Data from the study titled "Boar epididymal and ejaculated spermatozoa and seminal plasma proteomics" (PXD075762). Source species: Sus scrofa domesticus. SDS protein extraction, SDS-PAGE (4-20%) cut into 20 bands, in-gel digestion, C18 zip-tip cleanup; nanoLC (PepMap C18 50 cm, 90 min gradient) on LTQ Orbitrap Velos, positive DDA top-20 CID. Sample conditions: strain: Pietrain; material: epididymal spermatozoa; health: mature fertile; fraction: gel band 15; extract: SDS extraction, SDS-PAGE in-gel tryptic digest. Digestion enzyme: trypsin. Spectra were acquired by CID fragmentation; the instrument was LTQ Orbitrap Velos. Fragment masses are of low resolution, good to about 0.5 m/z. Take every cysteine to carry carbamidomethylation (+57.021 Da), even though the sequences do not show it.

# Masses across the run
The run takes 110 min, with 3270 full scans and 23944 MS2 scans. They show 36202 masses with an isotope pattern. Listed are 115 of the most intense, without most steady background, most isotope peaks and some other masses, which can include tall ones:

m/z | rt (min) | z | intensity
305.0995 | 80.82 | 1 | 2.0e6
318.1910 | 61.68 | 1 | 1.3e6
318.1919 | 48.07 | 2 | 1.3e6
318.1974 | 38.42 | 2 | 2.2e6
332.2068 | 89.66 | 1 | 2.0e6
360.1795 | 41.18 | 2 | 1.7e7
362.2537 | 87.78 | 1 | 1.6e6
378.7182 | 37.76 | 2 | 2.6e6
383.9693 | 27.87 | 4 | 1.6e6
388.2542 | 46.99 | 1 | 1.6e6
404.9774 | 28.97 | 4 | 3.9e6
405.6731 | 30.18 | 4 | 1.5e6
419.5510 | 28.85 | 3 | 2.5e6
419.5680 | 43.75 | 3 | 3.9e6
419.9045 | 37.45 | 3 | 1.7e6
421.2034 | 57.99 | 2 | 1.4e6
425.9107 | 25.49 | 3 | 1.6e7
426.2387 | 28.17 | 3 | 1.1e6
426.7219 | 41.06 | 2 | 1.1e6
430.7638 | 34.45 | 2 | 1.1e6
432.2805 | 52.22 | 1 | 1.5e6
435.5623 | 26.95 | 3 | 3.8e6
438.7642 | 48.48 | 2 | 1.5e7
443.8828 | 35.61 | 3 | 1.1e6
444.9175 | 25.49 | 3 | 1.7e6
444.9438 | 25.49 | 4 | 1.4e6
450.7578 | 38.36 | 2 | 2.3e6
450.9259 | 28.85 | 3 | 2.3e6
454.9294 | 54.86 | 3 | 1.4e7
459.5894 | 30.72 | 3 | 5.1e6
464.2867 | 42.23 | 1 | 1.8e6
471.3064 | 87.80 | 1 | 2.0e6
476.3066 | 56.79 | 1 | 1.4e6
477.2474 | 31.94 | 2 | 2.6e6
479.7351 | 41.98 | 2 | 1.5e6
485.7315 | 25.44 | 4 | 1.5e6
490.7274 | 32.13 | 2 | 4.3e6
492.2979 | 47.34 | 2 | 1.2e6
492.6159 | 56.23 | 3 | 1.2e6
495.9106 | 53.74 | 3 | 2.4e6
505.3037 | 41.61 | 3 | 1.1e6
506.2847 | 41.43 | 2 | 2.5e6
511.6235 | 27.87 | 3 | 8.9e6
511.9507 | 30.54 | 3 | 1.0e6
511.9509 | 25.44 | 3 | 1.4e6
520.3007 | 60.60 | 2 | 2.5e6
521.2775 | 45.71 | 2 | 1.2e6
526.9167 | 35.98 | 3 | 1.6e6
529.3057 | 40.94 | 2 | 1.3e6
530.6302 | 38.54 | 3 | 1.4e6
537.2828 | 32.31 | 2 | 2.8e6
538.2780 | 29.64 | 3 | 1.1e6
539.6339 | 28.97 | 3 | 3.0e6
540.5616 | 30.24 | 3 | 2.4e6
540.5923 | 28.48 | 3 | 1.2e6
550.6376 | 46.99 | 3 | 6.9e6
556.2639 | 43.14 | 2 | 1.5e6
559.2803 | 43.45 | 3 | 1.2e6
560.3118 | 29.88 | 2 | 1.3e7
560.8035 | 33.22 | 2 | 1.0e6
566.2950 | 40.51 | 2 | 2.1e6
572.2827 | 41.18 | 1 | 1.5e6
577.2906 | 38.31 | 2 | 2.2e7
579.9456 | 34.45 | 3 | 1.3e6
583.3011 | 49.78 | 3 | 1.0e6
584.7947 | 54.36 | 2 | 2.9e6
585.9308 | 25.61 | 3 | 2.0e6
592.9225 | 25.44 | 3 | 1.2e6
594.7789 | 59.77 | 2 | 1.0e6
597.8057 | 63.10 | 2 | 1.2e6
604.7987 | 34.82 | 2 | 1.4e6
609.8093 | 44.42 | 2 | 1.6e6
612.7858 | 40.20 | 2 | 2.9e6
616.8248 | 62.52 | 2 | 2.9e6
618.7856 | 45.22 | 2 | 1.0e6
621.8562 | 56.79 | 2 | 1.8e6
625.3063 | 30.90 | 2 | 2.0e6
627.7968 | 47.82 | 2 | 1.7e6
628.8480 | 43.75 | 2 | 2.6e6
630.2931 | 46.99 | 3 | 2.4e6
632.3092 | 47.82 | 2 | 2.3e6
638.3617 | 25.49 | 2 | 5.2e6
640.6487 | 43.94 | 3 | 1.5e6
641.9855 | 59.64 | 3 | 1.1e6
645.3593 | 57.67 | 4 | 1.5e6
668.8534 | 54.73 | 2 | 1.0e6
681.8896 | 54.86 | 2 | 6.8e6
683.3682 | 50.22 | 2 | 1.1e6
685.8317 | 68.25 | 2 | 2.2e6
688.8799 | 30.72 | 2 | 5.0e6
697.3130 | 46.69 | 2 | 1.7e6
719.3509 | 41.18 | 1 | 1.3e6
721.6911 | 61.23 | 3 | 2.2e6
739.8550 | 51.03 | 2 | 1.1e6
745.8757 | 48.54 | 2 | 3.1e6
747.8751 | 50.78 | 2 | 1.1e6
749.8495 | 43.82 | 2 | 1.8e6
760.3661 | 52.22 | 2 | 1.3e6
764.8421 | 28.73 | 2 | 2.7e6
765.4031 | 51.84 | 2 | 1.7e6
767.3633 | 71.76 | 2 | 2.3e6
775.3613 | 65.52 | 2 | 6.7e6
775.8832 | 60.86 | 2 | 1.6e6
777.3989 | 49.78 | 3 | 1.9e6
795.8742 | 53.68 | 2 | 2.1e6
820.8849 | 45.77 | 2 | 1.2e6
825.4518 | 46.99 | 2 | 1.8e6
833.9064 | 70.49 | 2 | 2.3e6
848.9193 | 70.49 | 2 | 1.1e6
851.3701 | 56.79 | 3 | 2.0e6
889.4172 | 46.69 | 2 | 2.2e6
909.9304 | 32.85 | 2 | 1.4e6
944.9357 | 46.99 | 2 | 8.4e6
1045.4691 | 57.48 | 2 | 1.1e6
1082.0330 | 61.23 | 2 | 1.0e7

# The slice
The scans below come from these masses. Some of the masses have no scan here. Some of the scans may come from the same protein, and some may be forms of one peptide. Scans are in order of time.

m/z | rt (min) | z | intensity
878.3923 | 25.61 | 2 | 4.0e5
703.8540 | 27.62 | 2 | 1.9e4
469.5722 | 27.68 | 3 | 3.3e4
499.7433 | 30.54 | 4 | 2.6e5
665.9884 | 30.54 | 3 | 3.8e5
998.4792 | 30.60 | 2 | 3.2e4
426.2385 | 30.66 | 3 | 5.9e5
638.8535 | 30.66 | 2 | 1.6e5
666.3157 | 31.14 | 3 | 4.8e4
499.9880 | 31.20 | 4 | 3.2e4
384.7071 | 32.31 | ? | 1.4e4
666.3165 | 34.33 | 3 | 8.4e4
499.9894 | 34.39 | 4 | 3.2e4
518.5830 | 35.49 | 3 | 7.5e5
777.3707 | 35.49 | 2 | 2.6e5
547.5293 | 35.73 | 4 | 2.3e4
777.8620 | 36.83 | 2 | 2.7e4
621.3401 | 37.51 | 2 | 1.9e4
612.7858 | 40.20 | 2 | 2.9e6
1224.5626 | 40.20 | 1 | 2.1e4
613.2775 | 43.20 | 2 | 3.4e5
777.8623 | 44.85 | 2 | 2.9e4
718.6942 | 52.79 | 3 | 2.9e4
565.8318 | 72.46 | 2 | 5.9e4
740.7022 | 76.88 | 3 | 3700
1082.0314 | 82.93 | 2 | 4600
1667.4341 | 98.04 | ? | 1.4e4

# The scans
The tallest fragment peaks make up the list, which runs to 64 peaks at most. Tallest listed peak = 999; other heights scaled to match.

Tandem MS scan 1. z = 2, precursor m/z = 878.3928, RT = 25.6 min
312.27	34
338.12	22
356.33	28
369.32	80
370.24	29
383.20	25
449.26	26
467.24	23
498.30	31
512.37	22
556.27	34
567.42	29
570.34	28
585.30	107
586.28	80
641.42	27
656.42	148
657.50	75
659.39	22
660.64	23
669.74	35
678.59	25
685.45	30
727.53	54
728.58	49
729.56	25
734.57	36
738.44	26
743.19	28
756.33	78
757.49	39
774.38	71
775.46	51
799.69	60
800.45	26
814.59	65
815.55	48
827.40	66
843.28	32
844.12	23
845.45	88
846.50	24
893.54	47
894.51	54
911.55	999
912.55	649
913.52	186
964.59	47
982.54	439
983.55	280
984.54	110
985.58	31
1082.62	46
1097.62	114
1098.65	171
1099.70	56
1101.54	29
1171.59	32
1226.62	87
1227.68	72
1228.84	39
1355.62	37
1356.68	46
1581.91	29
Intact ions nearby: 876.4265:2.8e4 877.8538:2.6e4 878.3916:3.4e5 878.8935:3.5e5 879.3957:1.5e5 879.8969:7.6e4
Best match: [+42.0106]-MDELAGGGGGGPGM[+15.9949]AAPPR
Confidence in the match: very low, 25%
Next best: ATKGGLGGYGSGDSEDER (very low, 10%)
The fragments do not clearly separate these candidates.
From: Striatin-3 (STRN3, A0A8D0YX09), if the peptide is right
Assigned peaks under the best match: 369.32: y3; 1097.62: y13; 734.57: y17^2+; 659.39: b6; 1098.65: b13; 1581.91: b18; 585.30: b5-NH3; 370.24: y3 M+1; 1099.70: b13 M+1

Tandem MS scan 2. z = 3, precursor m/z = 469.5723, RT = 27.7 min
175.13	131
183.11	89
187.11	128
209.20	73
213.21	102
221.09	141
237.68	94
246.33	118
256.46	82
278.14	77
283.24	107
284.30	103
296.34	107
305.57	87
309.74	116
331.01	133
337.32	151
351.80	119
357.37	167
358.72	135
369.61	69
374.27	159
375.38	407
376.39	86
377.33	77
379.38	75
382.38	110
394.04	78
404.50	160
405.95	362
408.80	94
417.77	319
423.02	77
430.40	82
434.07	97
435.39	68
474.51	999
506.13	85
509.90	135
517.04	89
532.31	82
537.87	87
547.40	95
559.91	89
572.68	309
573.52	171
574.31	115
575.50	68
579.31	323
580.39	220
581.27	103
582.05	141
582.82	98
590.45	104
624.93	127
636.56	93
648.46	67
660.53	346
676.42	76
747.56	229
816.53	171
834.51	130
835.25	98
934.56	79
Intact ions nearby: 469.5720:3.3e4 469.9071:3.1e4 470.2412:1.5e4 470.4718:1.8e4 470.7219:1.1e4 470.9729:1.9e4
Best match: ASHPADPASVVEAR
Confidence in the match: high, 99%
From: Dipeptidyl peptidase 2 (A0A8D0MWR2)
Assigned peaks: 175.13: y1; 246.33: y2; 375.38: y3; 474.51: y4; 573.52: y5; 660.53: y6; 331.01: y6^2+; 624.93: y12^2+; 296.34: b3; 579.31: b6; 676.42: b7; 747.56: b8; 374.27: b8^2+; 834.51: b9; 417.77: b9^2+; 517.04: b11^2+; 405.95: y8-H2O^2+; 816.53: b9-H2O; 408.80: b9-H2O^2+; 572.68: b12-H2O^2+; 648.46: a7; 357.37: y3-H2O or y7-H2O^2+; 376.39: y3 M+1

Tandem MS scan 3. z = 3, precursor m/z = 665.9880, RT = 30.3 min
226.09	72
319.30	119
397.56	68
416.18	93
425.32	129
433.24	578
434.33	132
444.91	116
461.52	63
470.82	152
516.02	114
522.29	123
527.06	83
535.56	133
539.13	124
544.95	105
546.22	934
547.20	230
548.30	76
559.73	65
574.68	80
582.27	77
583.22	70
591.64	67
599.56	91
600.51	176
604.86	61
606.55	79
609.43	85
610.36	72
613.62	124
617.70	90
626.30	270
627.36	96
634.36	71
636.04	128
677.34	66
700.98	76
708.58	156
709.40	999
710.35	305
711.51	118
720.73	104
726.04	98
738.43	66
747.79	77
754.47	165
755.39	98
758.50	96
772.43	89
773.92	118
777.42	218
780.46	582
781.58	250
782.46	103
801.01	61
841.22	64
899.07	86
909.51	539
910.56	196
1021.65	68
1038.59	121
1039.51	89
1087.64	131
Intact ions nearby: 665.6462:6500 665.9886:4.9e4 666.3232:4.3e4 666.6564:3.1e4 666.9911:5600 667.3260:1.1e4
Best match: EANKNSKWEEAYINSGR
Confidence in the match: high, 99%
From: PMIS2 transmembrane protein (A0A8D0Z5A1)
Assigned peaks: 319.30: y3; 433.24: y4; 546.22: y5; 709.40: y6; 780.46: y7; 909.51: y8; 1038.59: y9; 720.73: y12^2+; 777.42: y13^2+; 772.43: b7; 1087.64: b9; 726.04: b12^2+; 522.29: b13^3+; 425.32: b4-H2O; 626.30: b6-H2O; 754.47: b7-H2O; 470.82: b8-H2O^2+; 535.56: b9-H2O^2+; 434.33: y4 M+1; 547.20: y5 M+1; 710.35: y6 M+1; 781.58: y7 M+1; 910.56: y8 M+1; 1039.51: y9 M+1

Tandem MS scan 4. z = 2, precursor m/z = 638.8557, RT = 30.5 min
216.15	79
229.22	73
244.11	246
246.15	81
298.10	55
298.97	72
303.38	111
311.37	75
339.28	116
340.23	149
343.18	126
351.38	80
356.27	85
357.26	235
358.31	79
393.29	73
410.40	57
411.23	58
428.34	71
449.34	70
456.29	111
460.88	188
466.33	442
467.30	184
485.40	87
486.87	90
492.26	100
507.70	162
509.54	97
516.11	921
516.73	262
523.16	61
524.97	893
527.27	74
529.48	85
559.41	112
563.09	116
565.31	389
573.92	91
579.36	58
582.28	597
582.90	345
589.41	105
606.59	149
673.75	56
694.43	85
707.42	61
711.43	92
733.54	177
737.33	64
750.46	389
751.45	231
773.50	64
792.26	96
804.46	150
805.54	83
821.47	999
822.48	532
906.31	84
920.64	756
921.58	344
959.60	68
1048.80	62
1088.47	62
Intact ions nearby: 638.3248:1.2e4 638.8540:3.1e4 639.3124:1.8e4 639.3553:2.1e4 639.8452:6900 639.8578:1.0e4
Best match: YRDFLPQLPK
Confidence in the match: fairly high, 95%
From: TBC1 domain family member 7 (TBC1D7, A0A8D1Y6I3)
Assigned peaks: 244.11: y2; 357.26: y3; 485.40: y4; 792.26: b6; 920.64: b7; 460.88: b7^2+; 339.28: y3-H2O; 340.23: y3-NH3; 565.31: b4-NH3 or y5-NH3; 582.28: y5 or b4; 358.31: y3 M+1; 921.58: b7 M+1

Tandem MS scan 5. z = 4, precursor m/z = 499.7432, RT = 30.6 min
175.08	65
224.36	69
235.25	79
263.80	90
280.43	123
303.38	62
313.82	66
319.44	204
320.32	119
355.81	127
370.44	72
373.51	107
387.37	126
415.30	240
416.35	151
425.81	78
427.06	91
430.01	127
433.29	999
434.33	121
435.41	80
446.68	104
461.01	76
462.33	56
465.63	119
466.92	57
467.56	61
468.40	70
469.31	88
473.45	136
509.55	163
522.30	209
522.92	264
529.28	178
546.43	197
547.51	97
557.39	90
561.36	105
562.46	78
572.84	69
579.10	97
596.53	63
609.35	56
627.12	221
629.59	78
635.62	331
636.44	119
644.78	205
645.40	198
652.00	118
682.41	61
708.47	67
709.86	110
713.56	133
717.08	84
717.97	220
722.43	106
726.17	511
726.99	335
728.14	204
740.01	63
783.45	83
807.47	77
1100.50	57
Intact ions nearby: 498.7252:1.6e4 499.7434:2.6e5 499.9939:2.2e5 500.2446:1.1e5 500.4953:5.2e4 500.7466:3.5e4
Same neutral mass as scan 3, in a different charge state and at about the same time. Shared peaks include that scan's b12^2+, b13^3+, y3, y4 and y5.
Best match: EANKNSKWEEAYINSGR
Confidence in the match: high, 99%
From: PMIS2 transmembrane protein (A0A8D0Z5A1)
Assigned peaks: 319.44: y3; 433.29: y4; 546.43: y5; 557.39: b5; 644.78: b11^2+; 726.17: b12^2+; 522.30: b13^3+; 635.62: b11-H2O^2+; 717.08: b12-H2O^2+; 415.30: y4-H2O or a4; 434.33: y4 M+1

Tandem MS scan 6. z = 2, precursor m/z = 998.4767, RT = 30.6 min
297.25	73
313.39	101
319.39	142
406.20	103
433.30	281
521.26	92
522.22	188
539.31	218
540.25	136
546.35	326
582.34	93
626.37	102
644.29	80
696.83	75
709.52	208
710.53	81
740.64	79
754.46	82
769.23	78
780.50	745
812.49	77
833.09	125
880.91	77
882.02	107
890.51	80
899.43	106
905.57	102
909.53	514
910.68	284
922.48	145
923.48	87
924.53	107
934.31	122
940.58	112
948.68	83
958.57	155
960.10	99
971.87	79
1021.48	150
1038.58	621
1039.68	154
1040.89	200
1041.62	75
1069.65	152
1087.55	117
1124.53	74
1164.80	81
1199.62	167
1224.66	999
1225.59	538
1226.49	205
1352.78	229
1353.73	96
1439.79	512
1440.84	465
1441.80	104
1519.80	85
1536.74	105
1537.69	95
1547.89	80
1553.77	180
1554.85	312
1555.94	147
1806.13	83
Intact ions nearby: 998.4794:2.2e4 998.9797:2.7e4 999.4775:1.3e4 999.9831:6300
The same neutral mass as scan 3, in a different charge state and at about the same time. Recurring here: that scan's b9, y3, y4, y5, y6, y7, y8 and y9.
Best match: EANKNSKWEEAYINSGR
Confidence in the match: high, 99%
From: PMIS2 transmembrane protein (A0A8D0Z5A1)
Assigned peaks: 319.39: y3; 433.30: y4; 546.35: y5; 709.52: y6; 780.50: y7; 909.53: y8; 1038.58: y9; 1224.66: y10; 1352.78: y11; 1439.79: y12; 1553.77: y13; 934.31: y16^2+; 644.29: b6; 958.57: b8; 1087.55: b9; 1021.48: y9-NH3; 1536.74: y13-NH3; 297.25: b3-H2O; 539.31: b5-H2O; 626.37: b6-H2O; 754.46: b7-H2O; 940.58: b8-H2O; 1069.65: b9-H2O; 1199.62: b10-NH3; 710.53: y6 M+1; 910.68: y8 M+1; 1039.68: y9 M+1; 1225.59: y10 M+1; 1353.73: y11 M+1; 1440.84: y12 M+1; 1537.69: y13-NH3 M+1

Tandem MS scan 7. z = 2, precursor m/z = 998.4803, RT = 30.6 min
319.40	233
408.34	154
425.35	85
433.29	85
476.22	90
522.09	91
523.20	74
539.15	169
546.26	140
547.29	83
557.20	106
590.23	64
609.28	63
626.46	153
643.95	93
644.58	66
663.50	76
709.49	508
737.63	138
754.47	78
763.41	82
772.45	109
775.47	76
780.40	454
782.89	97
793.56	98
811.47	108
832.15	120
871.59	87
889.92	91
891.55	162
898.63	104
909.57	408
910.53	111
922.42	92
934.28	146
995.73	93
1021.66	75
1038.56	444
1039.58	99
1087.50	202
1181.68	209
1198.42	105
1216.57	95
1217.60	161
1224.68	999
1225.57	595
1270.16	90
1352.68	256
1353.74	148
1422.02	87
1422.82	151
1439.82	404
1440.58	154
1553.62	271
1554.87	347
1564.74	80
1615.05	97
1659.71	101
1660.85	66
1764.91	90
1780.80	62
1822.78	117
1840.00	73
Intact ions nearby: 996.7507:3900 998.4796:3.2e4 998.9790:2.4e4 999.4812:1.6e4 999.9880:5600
The same neutral mass as scan 5, at another charge and at about the same time. Recurring here: that scan's b5, y3, y4 and y5.
Best match: EANKNSKWEEAYINSGR
Confidence in the match: high, 99%
From: PMIS2 transmembrane protein (A0A8D0Z5A1)
Assigned peaks: 319.40: y3; 433.29: y4; 546.26: y5; 709.49: y6; 780.40: y7; 909.57: y8; 1038.56: y9; 1224.68: y10; 1352.68: y11; 1439.82: y12; 1553.62: y13; 898.63: y15^2+; 934.28: y16^2+; 557.20: b5; 772.45: b7; 1087.50: b9; 1216.57: b10; 1764.91: b15; 763.41: y7-NH3; 891.55: y8-H2O; 1021.66: y9-NH3; 425.35: b4-H2O; 539.15: b5-H2O; 626.46: b6-H2O; 754.47: b7-H2O; 1659.71: b14-H2O; 1422.82: y12-NH3 or a12; 910.53: y8 M+1; 1039.58: y9 M+1; 1225.57: y10 M+1; 1353.74: y11 M+1

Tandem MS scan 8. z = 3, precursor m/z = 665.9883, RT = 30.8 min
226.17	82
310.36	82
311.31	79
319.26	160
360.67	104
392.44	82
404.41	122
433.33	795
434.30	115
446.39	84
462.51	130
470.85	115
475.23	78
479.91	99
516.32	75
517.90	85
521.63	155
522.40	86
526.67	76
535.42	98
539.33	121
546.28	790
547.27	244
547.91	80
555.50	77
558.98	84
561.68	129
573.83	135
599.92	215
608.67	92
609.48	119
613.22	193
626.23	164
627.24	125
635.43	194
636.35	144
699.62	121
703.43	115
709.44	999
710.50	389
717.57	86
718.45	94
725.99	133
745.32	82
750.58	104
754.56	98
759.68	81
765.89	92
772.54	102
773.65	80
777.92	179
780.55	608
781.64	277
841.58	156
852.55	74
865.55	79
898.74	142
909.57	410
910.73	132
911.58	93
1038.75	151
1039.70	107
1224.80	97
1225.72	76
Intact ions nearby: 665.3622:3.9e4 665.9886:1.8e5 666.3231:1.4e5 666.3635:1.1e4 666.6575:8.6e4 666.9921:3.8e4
The same neutral mass as scan 5, at another charge and at about the same time. Recurring here: scan 5's b12^2+, y3, y4 and y5.
Best match: EANKNSKWEEAYINSGR
Confidence in the match: high, 99%
From: PMIS2 transmembrane protein (A0A8D0Z5A1)
Assigned peaks: 319.26: y3; 433.33: y4; 546.28: y5; 709.44: y6; 780.55: y7; 909.57: y8; 1224.80: y10; 613.22: y10^2+; 841.58: y14^2+; 561.68: y14^3+; 898.74: y15^2+; 772.54: b7; 479.91: b8^2+; 725.99: b12^2+; 539.33: b5-H2O; 754.56: b7-H2O; 470.85: b8-H2O^2+; 535.42: b9-H2O^2+; 635.43: b11-H2O^2+; 434.30: y4 M+1; 547.27: y5 M+1; 710.50: y6 M+1; 781.64: y7 M+1; 910.73: y8 M+1; 1225.72: y10 M+1

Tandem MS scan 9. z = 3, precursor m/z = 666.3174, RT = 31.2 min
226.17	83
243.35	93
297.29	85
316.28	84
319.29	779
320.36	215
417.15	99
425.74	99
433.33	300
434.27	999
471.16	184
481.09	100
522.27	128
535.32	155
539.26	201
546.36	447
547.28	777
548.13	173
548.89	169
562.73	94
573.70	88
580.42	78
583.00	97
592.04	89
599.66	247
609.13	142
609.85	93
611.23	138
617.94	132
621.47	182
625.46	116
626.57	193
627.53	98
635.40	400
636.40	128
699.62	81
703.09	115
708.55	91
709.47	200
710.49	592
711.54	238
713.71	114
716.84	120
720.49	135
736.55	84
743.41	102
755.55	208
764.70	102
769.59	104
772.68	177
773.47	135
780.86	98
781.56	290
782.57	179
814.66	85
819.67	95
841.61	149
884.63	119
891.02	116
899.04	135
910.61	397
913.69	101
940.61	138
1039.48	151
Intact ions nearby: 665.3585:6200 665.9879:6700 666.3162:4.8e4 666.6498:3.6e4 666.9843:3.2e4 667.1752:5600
Compared with scan 7, the neutral mass is about 0.98 Da heavier. Shared peaks include scan 7's b7, y3 and y15^2+.
Best match: EANKNSKWEEAYIN[+0.9840]SGR
Confidence in the match: fairly high, 95%
From: PMIS2 transmembrane protein (A0A8D0Z5A1)
Assigned peaks: 319.29: y3; 434.27: y4; 547.28: y5; 710.49: y6; 781.56: y7; 910.61: y8; 1039.48: y9; 899.04: y15^2+; 772.68: b7; 609.13: b10^2+; 297.29: b3-H2O; 635.40: b11-H2O^2+; 548.13: y5 M+1; 711.54: y6 M+1

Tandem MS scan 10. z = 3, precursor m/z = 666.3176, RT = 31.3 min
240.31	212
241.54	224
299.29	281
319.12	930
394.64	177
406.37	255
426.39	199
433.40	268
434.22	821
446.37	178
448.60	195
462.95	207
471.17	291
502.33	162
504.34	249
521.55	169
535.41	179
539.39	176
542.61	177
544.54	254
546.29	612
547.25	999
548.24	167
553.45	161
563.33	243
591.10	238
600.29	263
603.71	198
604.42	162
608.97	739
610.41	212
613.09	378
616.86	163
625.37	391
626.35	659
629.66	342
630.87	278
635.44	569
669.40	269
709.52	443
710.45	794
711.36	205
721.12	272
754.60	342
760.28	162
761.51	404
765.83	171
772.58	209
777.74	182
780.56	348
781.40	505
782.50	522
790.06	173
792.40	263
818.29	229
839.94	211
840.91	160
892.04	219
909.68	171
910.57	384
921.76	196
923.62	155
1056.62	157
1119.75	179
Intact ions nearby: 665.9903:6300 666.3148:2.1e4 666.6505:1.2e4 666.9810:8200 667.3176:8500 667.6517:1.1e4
Same precursor as scan 9 and at about the same time. Shared peaks include scan 9's b7, b10^2+, y3, y4, y5, y6, y7 and y8.
Best match: EANKNSKWEEAYIN[+0.9840]SGR
Confidence in the match: high, 98%
From: PMIS2 transmembrane protein (A0A8D0Z5A1)
Assigned peaks: 319.12: y3; 434.22: y4; 547.25: y5; 710.45: y6; 781.40: y7; 910.57: y8; 613.09: y10^2+; 721.12: y12^2+; 777.74: y13^2+; 772.58: b7; 544.54: b9^2+; 608.97: b10^2+; 406.37: b10^3+; 782.50: b13^2+; 839.94: b14^2+; 626.35: b6-H2O; 535.41: b9-H2O^2+; 635.44: b11-H2O^2+; 548.24: y5 M+1; 711.36: y6 M+1

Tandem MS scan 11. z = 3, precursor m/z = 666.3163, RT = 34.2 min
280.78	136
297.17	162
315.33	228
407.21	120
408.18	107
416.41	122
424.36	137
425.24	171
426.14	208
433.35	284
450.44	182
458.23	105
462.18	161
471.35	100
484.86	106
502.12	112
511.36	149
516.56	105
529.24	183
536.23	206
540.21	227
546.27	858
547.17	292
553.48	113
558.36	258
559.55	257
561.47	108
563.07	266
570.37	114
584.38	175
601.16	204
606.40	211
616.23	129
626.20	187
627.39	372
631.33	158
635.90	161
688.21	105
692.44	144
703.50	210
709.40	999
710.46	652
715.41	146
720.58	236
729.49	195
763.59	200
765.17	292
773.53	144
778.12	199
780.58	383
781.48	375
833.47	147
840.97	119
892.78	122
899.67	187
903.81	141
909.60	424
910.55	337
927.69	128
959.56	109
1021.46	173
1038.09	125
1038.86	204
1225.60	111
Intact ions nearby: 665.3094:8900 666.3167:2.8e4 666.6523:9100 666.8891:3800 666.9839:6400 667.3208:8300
Relative to scan 7, the neutral mass is about 0.98 Da heavier. Shared peaks include scan 7's y4, y5, y6, y7 and y8.
Best match: EANKN[+0.9840]SKWEEAYINSGR
Confidence in the match: medium, 75%
Next best: EAN[+0.9840]KNSKWEEAYINSGR (very low, 15%)
Positional isomers that this scan does not fully resolve.
From: PMIS2 transmembrane protein (A0A8D0Z5A1)
Assigned peaks under the best match: 433.35: y4; 546.27: y5; 709.40: y6; 780.58: y7; 909.60: y8; 720.58: y12^2+; 778.12: y13^2+; 315.33: b3; 558.36: b5; 773.53: b7; 959.56: b8; 692.44: y6-NH3; 297.17: b3-H2O; 627.39: b6-H2O; 547.17: y5 M+1

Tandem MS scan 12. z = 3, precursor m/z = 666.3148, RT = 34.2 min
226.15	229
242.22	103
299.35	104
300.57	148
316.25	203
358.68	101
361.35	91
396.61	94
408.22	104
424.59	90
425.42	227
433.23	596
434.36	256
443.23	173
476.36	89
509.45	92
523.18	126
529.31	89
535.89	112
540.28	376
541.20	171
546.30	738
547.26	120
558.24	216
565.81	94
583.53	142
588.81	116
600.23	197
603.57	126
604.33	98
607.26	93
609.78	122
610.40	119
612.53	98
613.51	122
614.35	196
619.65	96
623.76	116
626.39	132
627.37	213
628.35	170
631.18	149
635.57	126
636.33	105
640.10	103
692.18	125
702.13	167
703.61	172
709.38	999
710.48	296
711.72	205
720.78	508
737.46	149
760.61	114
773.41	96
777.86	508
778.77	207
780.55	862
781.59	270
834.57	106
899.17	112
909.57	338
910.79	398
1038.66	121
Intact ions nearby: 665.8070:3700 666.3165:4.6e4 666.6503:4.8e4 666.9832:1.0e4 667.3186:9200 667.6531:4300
Compared with scan 7, this peptide measures about 0.98 Da heavier. The peaks in common include scan 7's y4, y5, y6, y7 and y8.
Best match: EANKN[+0.9840]SKWEEAYINSGR
Confidence in the match: fairly high, 85%
Next best: EAN[+0.9840]KNSKWEEAYINSGR (very low, 10%)
Positional isomers that this scan does not fully resolve.
From: PMIS2 transmembrane protein (A0A8D0Z5A1)
Assigned peaks under the best match: 433.23: y4; 546.30: y5; 709.38: y6; 780.55: y7; 909.57: y8; 720.78: y12^2+; 777.86: y13^2+; 899.17: y15^2+; 443.23: b4; 558.24: b5; 773.41: b7; 529.31: y5-NH3; 540.28: b5-H2O; 535.89: b9-H2O^2+; 547.26: y5 M+1; 710.48: y6 M+1; 781.59: y7 M+1

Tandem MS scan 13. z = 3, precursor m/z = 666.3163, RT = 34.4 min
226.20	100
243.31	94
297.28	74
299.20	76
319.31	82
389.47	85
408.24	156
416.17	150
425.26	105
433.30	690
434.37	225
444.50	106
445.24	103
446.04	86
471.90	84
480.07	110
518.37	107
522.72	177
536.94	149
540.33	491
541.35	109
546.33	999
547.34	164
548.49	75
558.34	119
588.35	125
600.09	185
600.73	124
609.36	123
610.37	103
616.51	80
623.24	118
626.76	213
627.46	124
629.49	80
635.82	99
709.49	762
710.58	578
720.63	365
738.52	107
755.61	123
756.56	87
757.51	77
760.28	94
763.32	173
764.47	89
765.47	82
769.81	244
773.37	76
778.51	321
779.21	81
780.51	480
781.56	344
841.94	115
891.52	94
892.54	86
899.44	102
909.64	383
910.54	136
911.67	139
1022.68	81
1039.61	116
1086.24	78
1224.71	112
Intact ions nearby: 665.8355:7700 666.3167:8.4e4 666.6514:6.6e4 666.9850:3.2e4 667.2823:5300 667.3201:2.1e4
The same precursor as scan 10, but 3 min later. A modification may sit on another residue here, which would move the fragments between the two sites. Recurring here: that scan's b10^2+, y3 and y12^2+.
Best match: EANKN[+0.9840]SKWEEAYINSGR
Confidence in the match: fairly high, 90%
From: PMIS2 transmembrane protein (A0A8D0Z5A1)
Assigned peaks: 319.31: y3; 433.30: y4; 546.33: y5; 709.49: y6; 780.51: y7; 909.64: y8; 1224.71: y10; 720.63: y12^2+; 841.94: y14^2+; 558.34: b5; 773.37: b7; 609.36: b10^2+; 891.52: y8-H2O; 297.28: b3-H2O; 540.33: b5-H2O; 627.46: b6-H2O; 434.37: y4 M+1; 547.34: y5 M+1; 910.54: y8 M+1

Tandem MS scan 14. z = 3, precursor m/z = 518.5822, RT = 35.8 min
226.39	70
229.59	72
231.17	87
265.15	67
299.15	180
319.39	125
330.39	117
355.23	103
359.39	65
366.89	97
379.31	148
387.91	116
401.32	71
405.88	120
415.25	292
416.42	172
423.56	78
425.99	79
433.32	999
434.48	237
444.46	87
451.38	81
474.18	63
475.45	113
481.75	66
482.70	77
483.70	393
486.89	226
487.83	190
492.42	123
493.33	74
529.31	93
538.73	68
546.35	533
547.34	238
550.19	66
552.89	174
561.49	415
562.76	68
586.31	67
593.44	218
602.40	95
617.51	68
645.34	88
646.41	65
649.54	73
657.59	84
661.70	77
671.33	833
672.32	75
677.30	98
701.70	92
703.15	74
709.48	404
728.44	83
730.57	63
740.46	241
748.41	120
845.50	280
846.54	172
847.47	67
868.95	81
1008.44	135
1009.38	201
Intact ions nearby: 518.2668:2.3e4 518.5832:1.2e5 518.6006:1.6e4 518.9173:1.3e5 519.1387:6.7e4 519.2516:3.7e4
Against scan 6, this peptide measures about 442.21 Da lighter. Recurring here: scan 6's y3, y4, y5 and y6. Moved by the same mass: that scan's b9 to 645.34 (b5 here).
Best match: NSKWEEAYINSGR
Confidence in the match: high, 99%
From: PMIS2 transmembrane protein (A0A8D0Z5A1)
Assigned peaks: 319.39: y3; 433.32: y4; 546.35: y5; 709.48: y6; 355.23: y6^2+; 330.39: b3; 645.34: b5; 387.91: b6^2+; 845.50: b7; 423.56: b7^2+; 1008.44: b8; 561.49: b9^2+; 415.25: y4-H2O; 434.48: y4 M+1; 547.34: y5 M+1; 846.54: b7 M+1

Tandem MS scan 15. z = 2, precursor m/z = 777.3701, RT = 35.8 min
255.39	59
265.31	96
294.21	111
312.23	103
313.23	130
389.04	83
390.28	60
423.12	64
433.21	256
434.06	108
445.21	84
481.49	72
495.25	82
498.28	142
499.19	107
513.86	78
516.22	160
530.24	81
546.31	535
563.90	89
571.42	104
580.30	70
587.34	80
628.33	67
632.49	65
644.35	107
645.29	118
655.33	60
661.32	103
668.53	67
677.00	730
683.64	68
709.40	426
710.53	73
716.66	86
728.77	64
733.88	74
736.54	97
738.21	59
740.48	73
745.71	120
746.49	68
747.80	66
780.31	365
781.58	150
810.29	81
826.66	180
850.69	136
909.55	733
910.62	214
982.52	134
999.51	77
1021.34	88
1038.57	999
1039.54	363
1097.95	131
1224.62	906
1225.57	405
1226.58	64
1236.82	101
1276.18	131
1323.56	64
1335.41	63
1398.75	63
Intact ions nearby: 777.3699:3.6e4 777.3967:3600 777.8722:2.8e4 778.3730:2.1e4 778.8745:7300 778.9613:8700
Same neutral mass as scan 14, in a different charge state and at about the same time. Recurring here: that scan's b5, y4, y5 and y6.
Best match: NSKWEEAYINSGR
Confidence in the match: high, 99%
From: PMIS2 transmembrane protein (A0A8D0Z5A1)
Assigned peaks: 433.21: y4; 546.31: y5; 709.40: y6; 780.31: y7; 909.55: y8; 1038.57: y9; 1224.62: y10; 677.00: y11^2+; 516.22: b4; 645.29: b5; 312.23: b3-H2O; 313.23: b3-NH3; 498.28: b4-H2O; 628.33: b5-NH3; 710.53: y6 M+1; 910.62: y8 M+1; 1039.54: y9 M+1; 1225.57: y10 M+1

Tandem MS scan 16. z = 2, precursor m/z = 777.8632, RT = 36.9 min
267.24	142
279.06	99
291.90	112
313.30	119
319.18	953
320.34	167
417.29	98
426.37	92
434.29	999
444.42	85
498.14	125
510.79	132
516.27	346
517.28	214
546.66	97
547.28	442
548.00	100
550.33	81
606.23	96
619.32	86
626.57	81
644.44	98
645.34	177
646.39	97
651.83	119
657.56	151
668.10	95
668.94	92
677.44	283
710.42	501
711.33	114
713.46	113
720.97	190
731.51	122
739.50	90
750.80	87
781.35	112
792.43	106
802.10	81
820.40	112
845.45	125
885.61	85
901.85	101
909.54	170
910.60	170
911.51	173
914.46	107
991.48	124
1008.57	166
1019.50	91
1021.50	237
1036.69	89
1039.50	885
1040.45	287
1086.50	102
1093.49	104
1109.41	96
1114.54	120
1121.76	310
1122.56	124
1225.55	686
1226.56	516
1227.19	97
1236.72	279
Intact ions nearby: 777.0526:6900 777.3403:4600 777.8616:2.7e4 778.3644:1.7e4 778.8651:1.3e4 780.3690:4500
Compared with scan 15, this peptide measures about 0.99 Da heavier. Recurring here: that scan's b4, b5 and y11^2+.
Best match: NSKWEEAYIN[+0.9840]SGR
Confidence in the match: high, 98%
From: PMIS2 transmembrane protein (A0A8D0Z5A1)
Assigned peaks: 319.18: y3; 434.29: y4; 547.28: y5; 710.42: y6; 781.35: y7; 910.60: y8; 1039.50: y9; 1225.55: y10; 677.44: y11^2+; 720.97: y12^2+; 516.27: b4; 645.34: b5; 845.45: b7; 1008.57: b8; 1121.76: b9; 1236.72: b10; 417.29: y4-NH3; 1021.50: y9-H2O; 313.30: b3-NH3; 991.48: b8-NH3; 646.39: b5 M+1; 711.33: y6 M+1; 1040.45: y9 M+1; 1226.56: y10 M+1

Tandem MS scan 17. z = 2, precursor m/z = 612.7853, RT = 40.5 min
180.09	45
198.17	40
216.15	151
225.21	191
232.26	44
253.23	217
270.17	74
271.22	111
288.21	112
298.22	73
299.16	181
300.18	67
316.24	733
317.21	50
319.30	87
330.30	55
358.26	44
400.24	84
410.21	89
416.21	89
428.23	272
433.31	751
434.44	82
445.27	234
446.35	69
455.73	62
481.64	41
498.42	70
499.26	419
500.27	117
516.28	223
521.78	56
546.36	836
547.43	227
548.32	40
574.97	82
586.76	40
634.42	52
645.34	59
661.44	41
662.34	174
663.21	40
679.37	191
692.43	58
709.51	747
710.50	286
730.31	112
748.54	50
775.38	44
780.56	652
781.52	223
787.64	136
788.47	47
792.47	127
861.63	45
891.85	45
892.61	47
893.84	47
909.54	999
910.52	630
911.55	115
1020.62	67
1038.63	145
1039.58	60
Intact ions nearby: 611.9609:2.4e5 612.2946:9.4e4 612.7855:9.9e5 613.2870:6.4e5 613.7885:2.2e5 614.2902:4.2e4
Relative to scan 14, this peptide measures about 329.17 Da lighter. Recurring here: scan 14's y3, y4, y5 and y6. Moved by the same mass: scan 14's b5 to 316.24 (b2 here), b7 to 516.28 (b4 here), b8 to 679.37 (b5 here).
Best match: WEEAYINSGR
Confidence in the match: high, 99%
From: PMIS2 transmembrane protein (A0A8D0Z5A1)
Assigned peaks: 232.26: y2; 319.30: y3; 433.31: y4; 546.36: y5; 709.51: y6; 780.56: y7; 909.54: y8; 1038.63: y9; 316.24: b2; 445.27: b3; 516.28: b4; 679.37: b5; 792.47: b6; 416.21: y4-NH3; 692.43: y6-NH3; 892.61: y8-NH3; 1020.62: y9-H2O; 298.22: b2-H2O; 299.16: b2-NH3; 428.23: b3-NH3; 498.42: b4-H2O; 661.44: b5-H2O; 288.21: a2; 434.44: y4 M+1; 446.35: b3 M+1; 547.43: y5 M+1; 710.50: y6 M+1; 781.52: y7 M+1; 910.52: y8 M+1; 1039.58: y9 M+1

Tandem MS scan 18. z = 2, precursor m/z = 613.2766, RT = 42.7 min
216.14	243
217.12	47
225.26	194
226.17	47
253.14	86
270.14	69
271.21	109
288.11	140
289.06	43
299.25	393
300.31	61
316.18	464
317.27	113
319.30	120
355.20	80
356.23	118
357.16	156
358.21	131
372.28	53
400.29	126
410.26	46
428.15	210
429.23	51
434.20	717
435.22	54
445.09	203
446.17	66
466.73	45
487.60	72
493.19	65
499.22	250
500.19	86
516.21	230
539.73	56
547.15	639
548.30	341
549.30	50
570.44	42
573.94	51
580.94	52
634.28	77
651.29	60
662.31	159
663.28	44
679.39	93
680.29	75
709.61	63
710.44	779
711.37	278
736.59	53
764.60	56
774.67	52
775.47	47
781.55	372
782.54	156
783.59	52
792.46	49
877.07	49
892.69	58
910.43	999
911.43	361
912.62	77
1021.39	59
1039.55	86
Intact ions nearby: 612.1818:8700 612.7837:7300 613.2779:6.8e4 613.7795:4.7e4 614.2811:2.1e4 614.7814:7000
Against scan 17, the neutral mass is about 0.98 Da heavier. The peaks in common include scan 17's b2, b3, b4, b5, b6 and y3.
Best match: WEEAYIN[+0.9840]SGR
Confidence in the match: high, 98%
From: PMIS2 transmembrane protein (A0A8D0Z5A1)
Assigned peaks: 319.30: y3; 434.20: y4; 547.15: y5; 710.44: y6; 781.55: y7; 910.43: y8; 1039.55: y9; 316.18: b2; 445.09: b3; 516.21: b4; 679.39: b5; 792.46: b6; 1021.39: y9-H2O; 288.11: a2; 651.29: a5; 435.22: y4 M+1; 446.17: b3 M+1; 711.37: y6 M+1; 782.54: y7 M+1; 911.43: y8 M+1

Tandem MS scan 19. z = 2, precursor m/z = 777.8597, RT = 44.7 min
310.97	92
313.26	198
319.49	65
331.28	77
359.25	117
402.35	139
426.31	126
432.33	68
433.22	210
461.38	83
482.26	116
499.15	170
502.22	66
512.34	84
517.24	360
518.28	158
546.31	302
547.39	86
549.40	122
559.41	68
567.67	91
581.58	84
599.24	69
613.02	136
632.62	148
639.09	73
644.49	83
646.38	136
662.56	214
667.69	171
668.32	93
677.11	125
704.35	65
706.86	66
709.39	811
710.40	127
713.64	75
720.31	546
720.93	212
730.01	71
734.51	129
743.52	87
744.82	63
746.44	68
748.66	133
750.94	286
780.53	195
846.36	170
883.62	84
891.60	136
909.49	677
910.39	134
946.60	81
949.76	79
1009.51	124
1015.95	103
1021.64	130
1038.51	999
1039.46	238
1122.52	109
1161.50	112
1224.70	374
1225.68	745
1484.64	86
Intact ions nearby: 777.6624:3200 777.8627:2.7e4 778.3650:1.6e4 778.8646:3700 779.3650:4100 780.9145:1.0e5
Relative to scan 15, the neutral mass is about 0.98 Da heavier. Shared peaks include scan 15's y4, y5, y6, y7, y8, y9, y10 and y11^2+.
Best match: N[+0.9840]SKWEEAYINSGR
Confidence in the match: high, 98%
From: PMIS2 transmembrane protein (A0A8D0Z5A1)
Assigned peaks: 433.22: y4; 546.31: y5; 709.39: y6; 780.53: y7; 909.49: y8; 1038.51: y9; 1224.70: y10; 613.02: y10^2+; 677.11: y11^2+; 720.31: y12^2+; 331.28: b3; 517.24: b4; 646.38: b5; 846.36: b7; 1009.51: b8; 1122.52: b9; 662.56: b11^2+; 313.26: b3-H2O; 518.28: b4 M+1; 547.39: y5 M+1; 710.40: y6 M+1; 910.39: y8 M+1; 1039.46: y9 M+1

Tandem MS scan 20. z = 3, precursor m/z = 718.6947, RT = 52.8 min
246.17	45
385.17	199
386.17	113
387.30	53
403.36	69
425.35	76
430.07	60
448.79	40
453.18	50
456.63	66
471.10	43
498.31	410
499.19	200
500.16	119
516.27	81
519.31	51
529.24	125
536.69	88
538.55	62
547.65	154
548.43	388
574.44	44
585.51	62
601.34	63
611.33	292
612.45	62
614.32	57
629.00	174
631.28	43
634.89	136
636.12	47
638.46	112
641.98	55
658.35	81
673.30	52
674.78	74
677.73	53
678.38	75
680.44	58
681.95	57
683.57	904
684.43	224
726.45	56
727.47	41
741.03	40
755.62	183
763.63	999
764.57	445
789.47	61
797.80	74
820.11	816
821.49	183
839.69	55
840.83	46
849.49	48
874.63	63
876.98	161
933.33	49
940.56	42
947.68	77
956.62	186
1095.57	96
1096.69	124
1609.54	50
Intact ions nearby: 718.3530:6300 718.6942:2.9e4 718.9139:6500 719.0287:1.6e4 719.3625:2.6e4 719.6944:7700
Best match: ELCLLCPGDSPAVAAAPERK
Confidence in the match: fairly high, 90%
From: Actin like 7B (A0A8D1MNQ7)
Assigned peaks: 529.24: y4; 1096.69: y11; 548.43: y11^2+; 634.89: y13^2+; 683.57: y14^2+; 763.63: y15^2+; 820.11: y16^2+; 956.62: y18^2+; 516.27: b4; 789.47: b6; 385.17: b3-H2O; 498.31: b4-H2O; 611.33: b5-H2O; 601.34: a5; 612.45: b5-H2O M+1

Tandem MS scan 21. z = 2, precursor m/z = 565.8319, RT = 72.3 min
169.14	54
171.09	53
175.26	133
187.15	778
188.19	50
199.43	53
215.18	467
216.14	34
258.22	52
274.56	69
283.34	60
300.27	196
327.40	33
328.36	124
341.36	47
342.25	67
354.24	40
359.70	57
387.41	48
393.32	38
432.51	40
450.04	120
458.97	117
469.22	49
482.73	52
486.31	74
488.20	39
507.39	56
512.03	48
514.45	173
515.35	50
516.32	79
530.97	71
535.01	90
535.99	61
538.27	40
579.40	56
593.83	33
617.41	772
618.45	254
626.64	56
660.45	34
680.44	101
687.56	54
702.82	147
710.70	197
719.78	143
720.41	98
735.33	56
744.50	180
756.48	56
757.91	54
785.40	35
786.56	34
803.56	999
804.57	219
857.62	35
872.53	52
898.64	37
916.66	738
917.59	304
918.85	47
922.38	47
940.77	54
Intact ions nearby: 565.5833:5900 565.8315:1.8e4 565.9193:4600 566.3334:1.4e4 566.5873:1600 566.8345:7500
Best match: TLLWTELVR
Confidence in the match: high, 99%
From: NADH dehydrogenase [ubiquinone] iron-sulfur protein 8, mitochondrial (NDUFS8, A0A4X1SVK9)
Assigned peaks: 175.26: y1; 387.41: y3; 617.41: y5; 803.56: y6; 916.66: y7; 458.97: y7^2+; 215.18: b2; 328.36: b3; 514.45: b4; 744.50: b6; 857.62: b7; 898.64: y7-H2O; 450.04: y7-H2O^2+; 187.15: a2; 300.27: a3 or y5-H2O^2+; 515.35: b4 M+1; 618.45: y5 M+1; 804.57: y6 M+1; 917.59: y7 M+1

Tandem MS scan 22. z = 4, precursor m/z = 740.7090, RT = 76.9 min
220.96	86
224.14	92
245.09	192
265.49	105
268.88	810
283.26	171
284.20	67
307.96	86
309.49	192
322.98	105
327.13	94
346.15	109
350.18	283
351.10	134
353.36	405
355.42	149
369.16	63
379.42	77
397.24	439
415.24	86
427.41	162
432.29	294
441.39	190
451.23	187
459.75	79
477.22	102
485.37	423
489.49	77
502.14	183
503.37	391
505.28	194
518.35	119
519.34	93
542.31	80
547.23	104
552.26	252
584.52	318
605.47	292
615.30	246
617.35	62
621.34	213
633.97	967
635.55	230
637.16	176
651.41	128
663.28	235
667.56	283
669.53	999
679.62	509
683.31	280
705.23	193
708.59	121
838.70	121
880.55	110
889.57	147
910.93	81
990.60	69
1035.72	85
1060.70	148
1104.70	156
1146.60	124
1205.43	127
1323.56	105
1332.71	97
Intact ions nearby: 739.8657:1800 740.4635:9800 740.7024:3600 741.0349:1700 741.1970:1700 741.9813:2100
Best match: no confident match

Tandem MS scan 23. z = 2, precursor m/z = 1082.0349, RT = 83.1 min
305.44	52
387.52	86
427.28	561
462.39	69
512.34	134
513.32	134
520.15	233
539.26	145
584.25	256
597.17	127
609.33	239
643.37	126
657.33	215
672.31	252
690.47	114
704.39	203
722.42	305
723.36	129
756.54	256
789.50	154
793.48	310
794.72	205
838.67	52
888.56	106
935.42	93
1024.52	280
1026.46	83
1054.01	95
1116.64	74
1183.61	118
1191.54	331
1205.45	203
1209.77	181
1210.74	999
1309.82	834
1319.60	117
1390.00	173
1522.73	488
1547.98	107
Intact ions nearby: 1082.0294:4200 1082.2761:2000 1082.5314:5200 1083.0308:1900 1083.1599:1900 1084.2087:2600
Best match: no peptide assigned

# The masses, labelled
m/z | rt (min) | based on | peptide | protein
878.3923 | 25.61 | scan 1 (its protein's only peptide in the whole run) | [+42.0106]-MDELAGGGGGGPGM[+15.9949]AAPPR (only a guess) | STRN3, if the peptide is right (rests on one peptide)
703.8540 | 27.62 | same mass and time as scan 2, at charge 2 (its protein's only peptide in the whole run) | ASHPADPASVVEAR | Dipeptidyl peptidase 2 (A0A8D0MWR2) (rests on one peptide)
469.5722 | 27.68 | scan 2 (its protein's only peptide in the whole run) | ASHPADPASVVEAR | Dipeptidyl peptidase 2 (A0A8D0MWR2) (rests on one peptide)
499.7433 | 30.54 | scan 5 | EANKNSKWEEAYINSGR | PMIS2 transmembrane protein (A0A8D0Z5A1)
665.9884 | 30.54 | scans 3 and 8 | EANKNSKWEEAYINSGR | PMIS2 transmembrane protein (A0A8D0Z5A1)
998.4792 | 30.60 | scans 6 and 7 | EANKNSKWEEAYINSGR | PMIS2 transmembrane protein (A0A8D0Z5A1)
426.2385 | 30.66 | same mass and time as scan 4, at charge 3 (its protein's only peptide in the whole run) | YRDFLPQLPK | TBC1D7 (rests on one peptide)
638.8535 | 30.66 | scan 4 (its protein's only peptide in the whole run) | YRDFLPQLPK | TBC1D7 (rests on one peptide)
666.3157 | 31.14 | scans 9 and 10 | EANKNSKWEEAYIN[+0.9840]SGR | PMIS2 transmembrane protein (A0A8D0Z5A1)
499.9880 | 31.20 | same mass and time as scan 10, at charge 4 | EANKNSKWEEAYIN[+0.9840]SGR | PMIS2 transmembrane protein (A0A8D0Z5A1)
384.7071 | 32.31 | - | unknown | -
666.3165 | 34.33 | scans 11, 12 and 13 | EANKN[+0.9840]SKWEEAYINSGR | PMIS2 transmembrane protein (A0A8D0Z5A1)
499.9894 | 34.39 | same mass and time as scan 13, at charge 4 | EANKN[+0.9840]SKWEEAYINSGR | PMIS2 transmembrane protein (A0A8D0Z5A1)
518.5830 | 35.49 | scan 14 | NSKWEEAYINSGR | PMIS2 transmembrane protein (A0A8D0Z5A1)
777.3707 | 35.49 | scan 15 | NSKWEEAYINSGR | PMIS2 transmembrane protein (A0A8D0Z5A1)
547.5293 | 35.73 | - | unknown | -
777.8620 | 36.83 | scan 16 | NSKWEEAYIN[+0.9840]SGR | PMIS2 transmembrane protein (A0A8D0Z5A1)
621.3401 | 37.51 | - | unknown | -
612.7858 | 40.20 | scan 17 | WEEAYINSGR | PMIS2 transmembrane protein (A0A8D0Z5A1)
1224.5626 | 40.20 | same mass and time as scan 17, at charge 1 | WEEAYINSGR | PMIS2 transmembrane protein (A0A8D0Z5A1)
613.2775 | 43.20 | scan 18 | WEEAYIN[+0.9840]SGR | PMIS2 transmembrane protein (A0A8D0Z5A1)
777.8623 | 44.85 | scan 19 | N[+0.9840]SKWEEAYINSGR | PMIS2 transmembrane protein (A0A8D0Z5A1)
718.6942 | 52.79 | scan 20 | ELCLLCPGDSPAVAAAPERK | Actin like 7B (A0A8D1MNQ7)
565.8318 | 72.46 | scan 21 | TLLWTELVR | NDUFS8
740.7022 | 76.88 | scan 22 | unknown | -
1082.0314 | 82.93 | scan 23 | unknown | -
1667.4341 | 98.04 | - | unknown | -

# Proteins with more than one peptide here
- Scans 3, 5, 6, 7, 8, 9, 10, 11, 12, 13, 14, 15, 16, 17, 18 and 19: 3 peptides of PMIS2 transmembrane protein (A0A8D0Z5A1). These scans cover residues 59-75 of its 98 residues.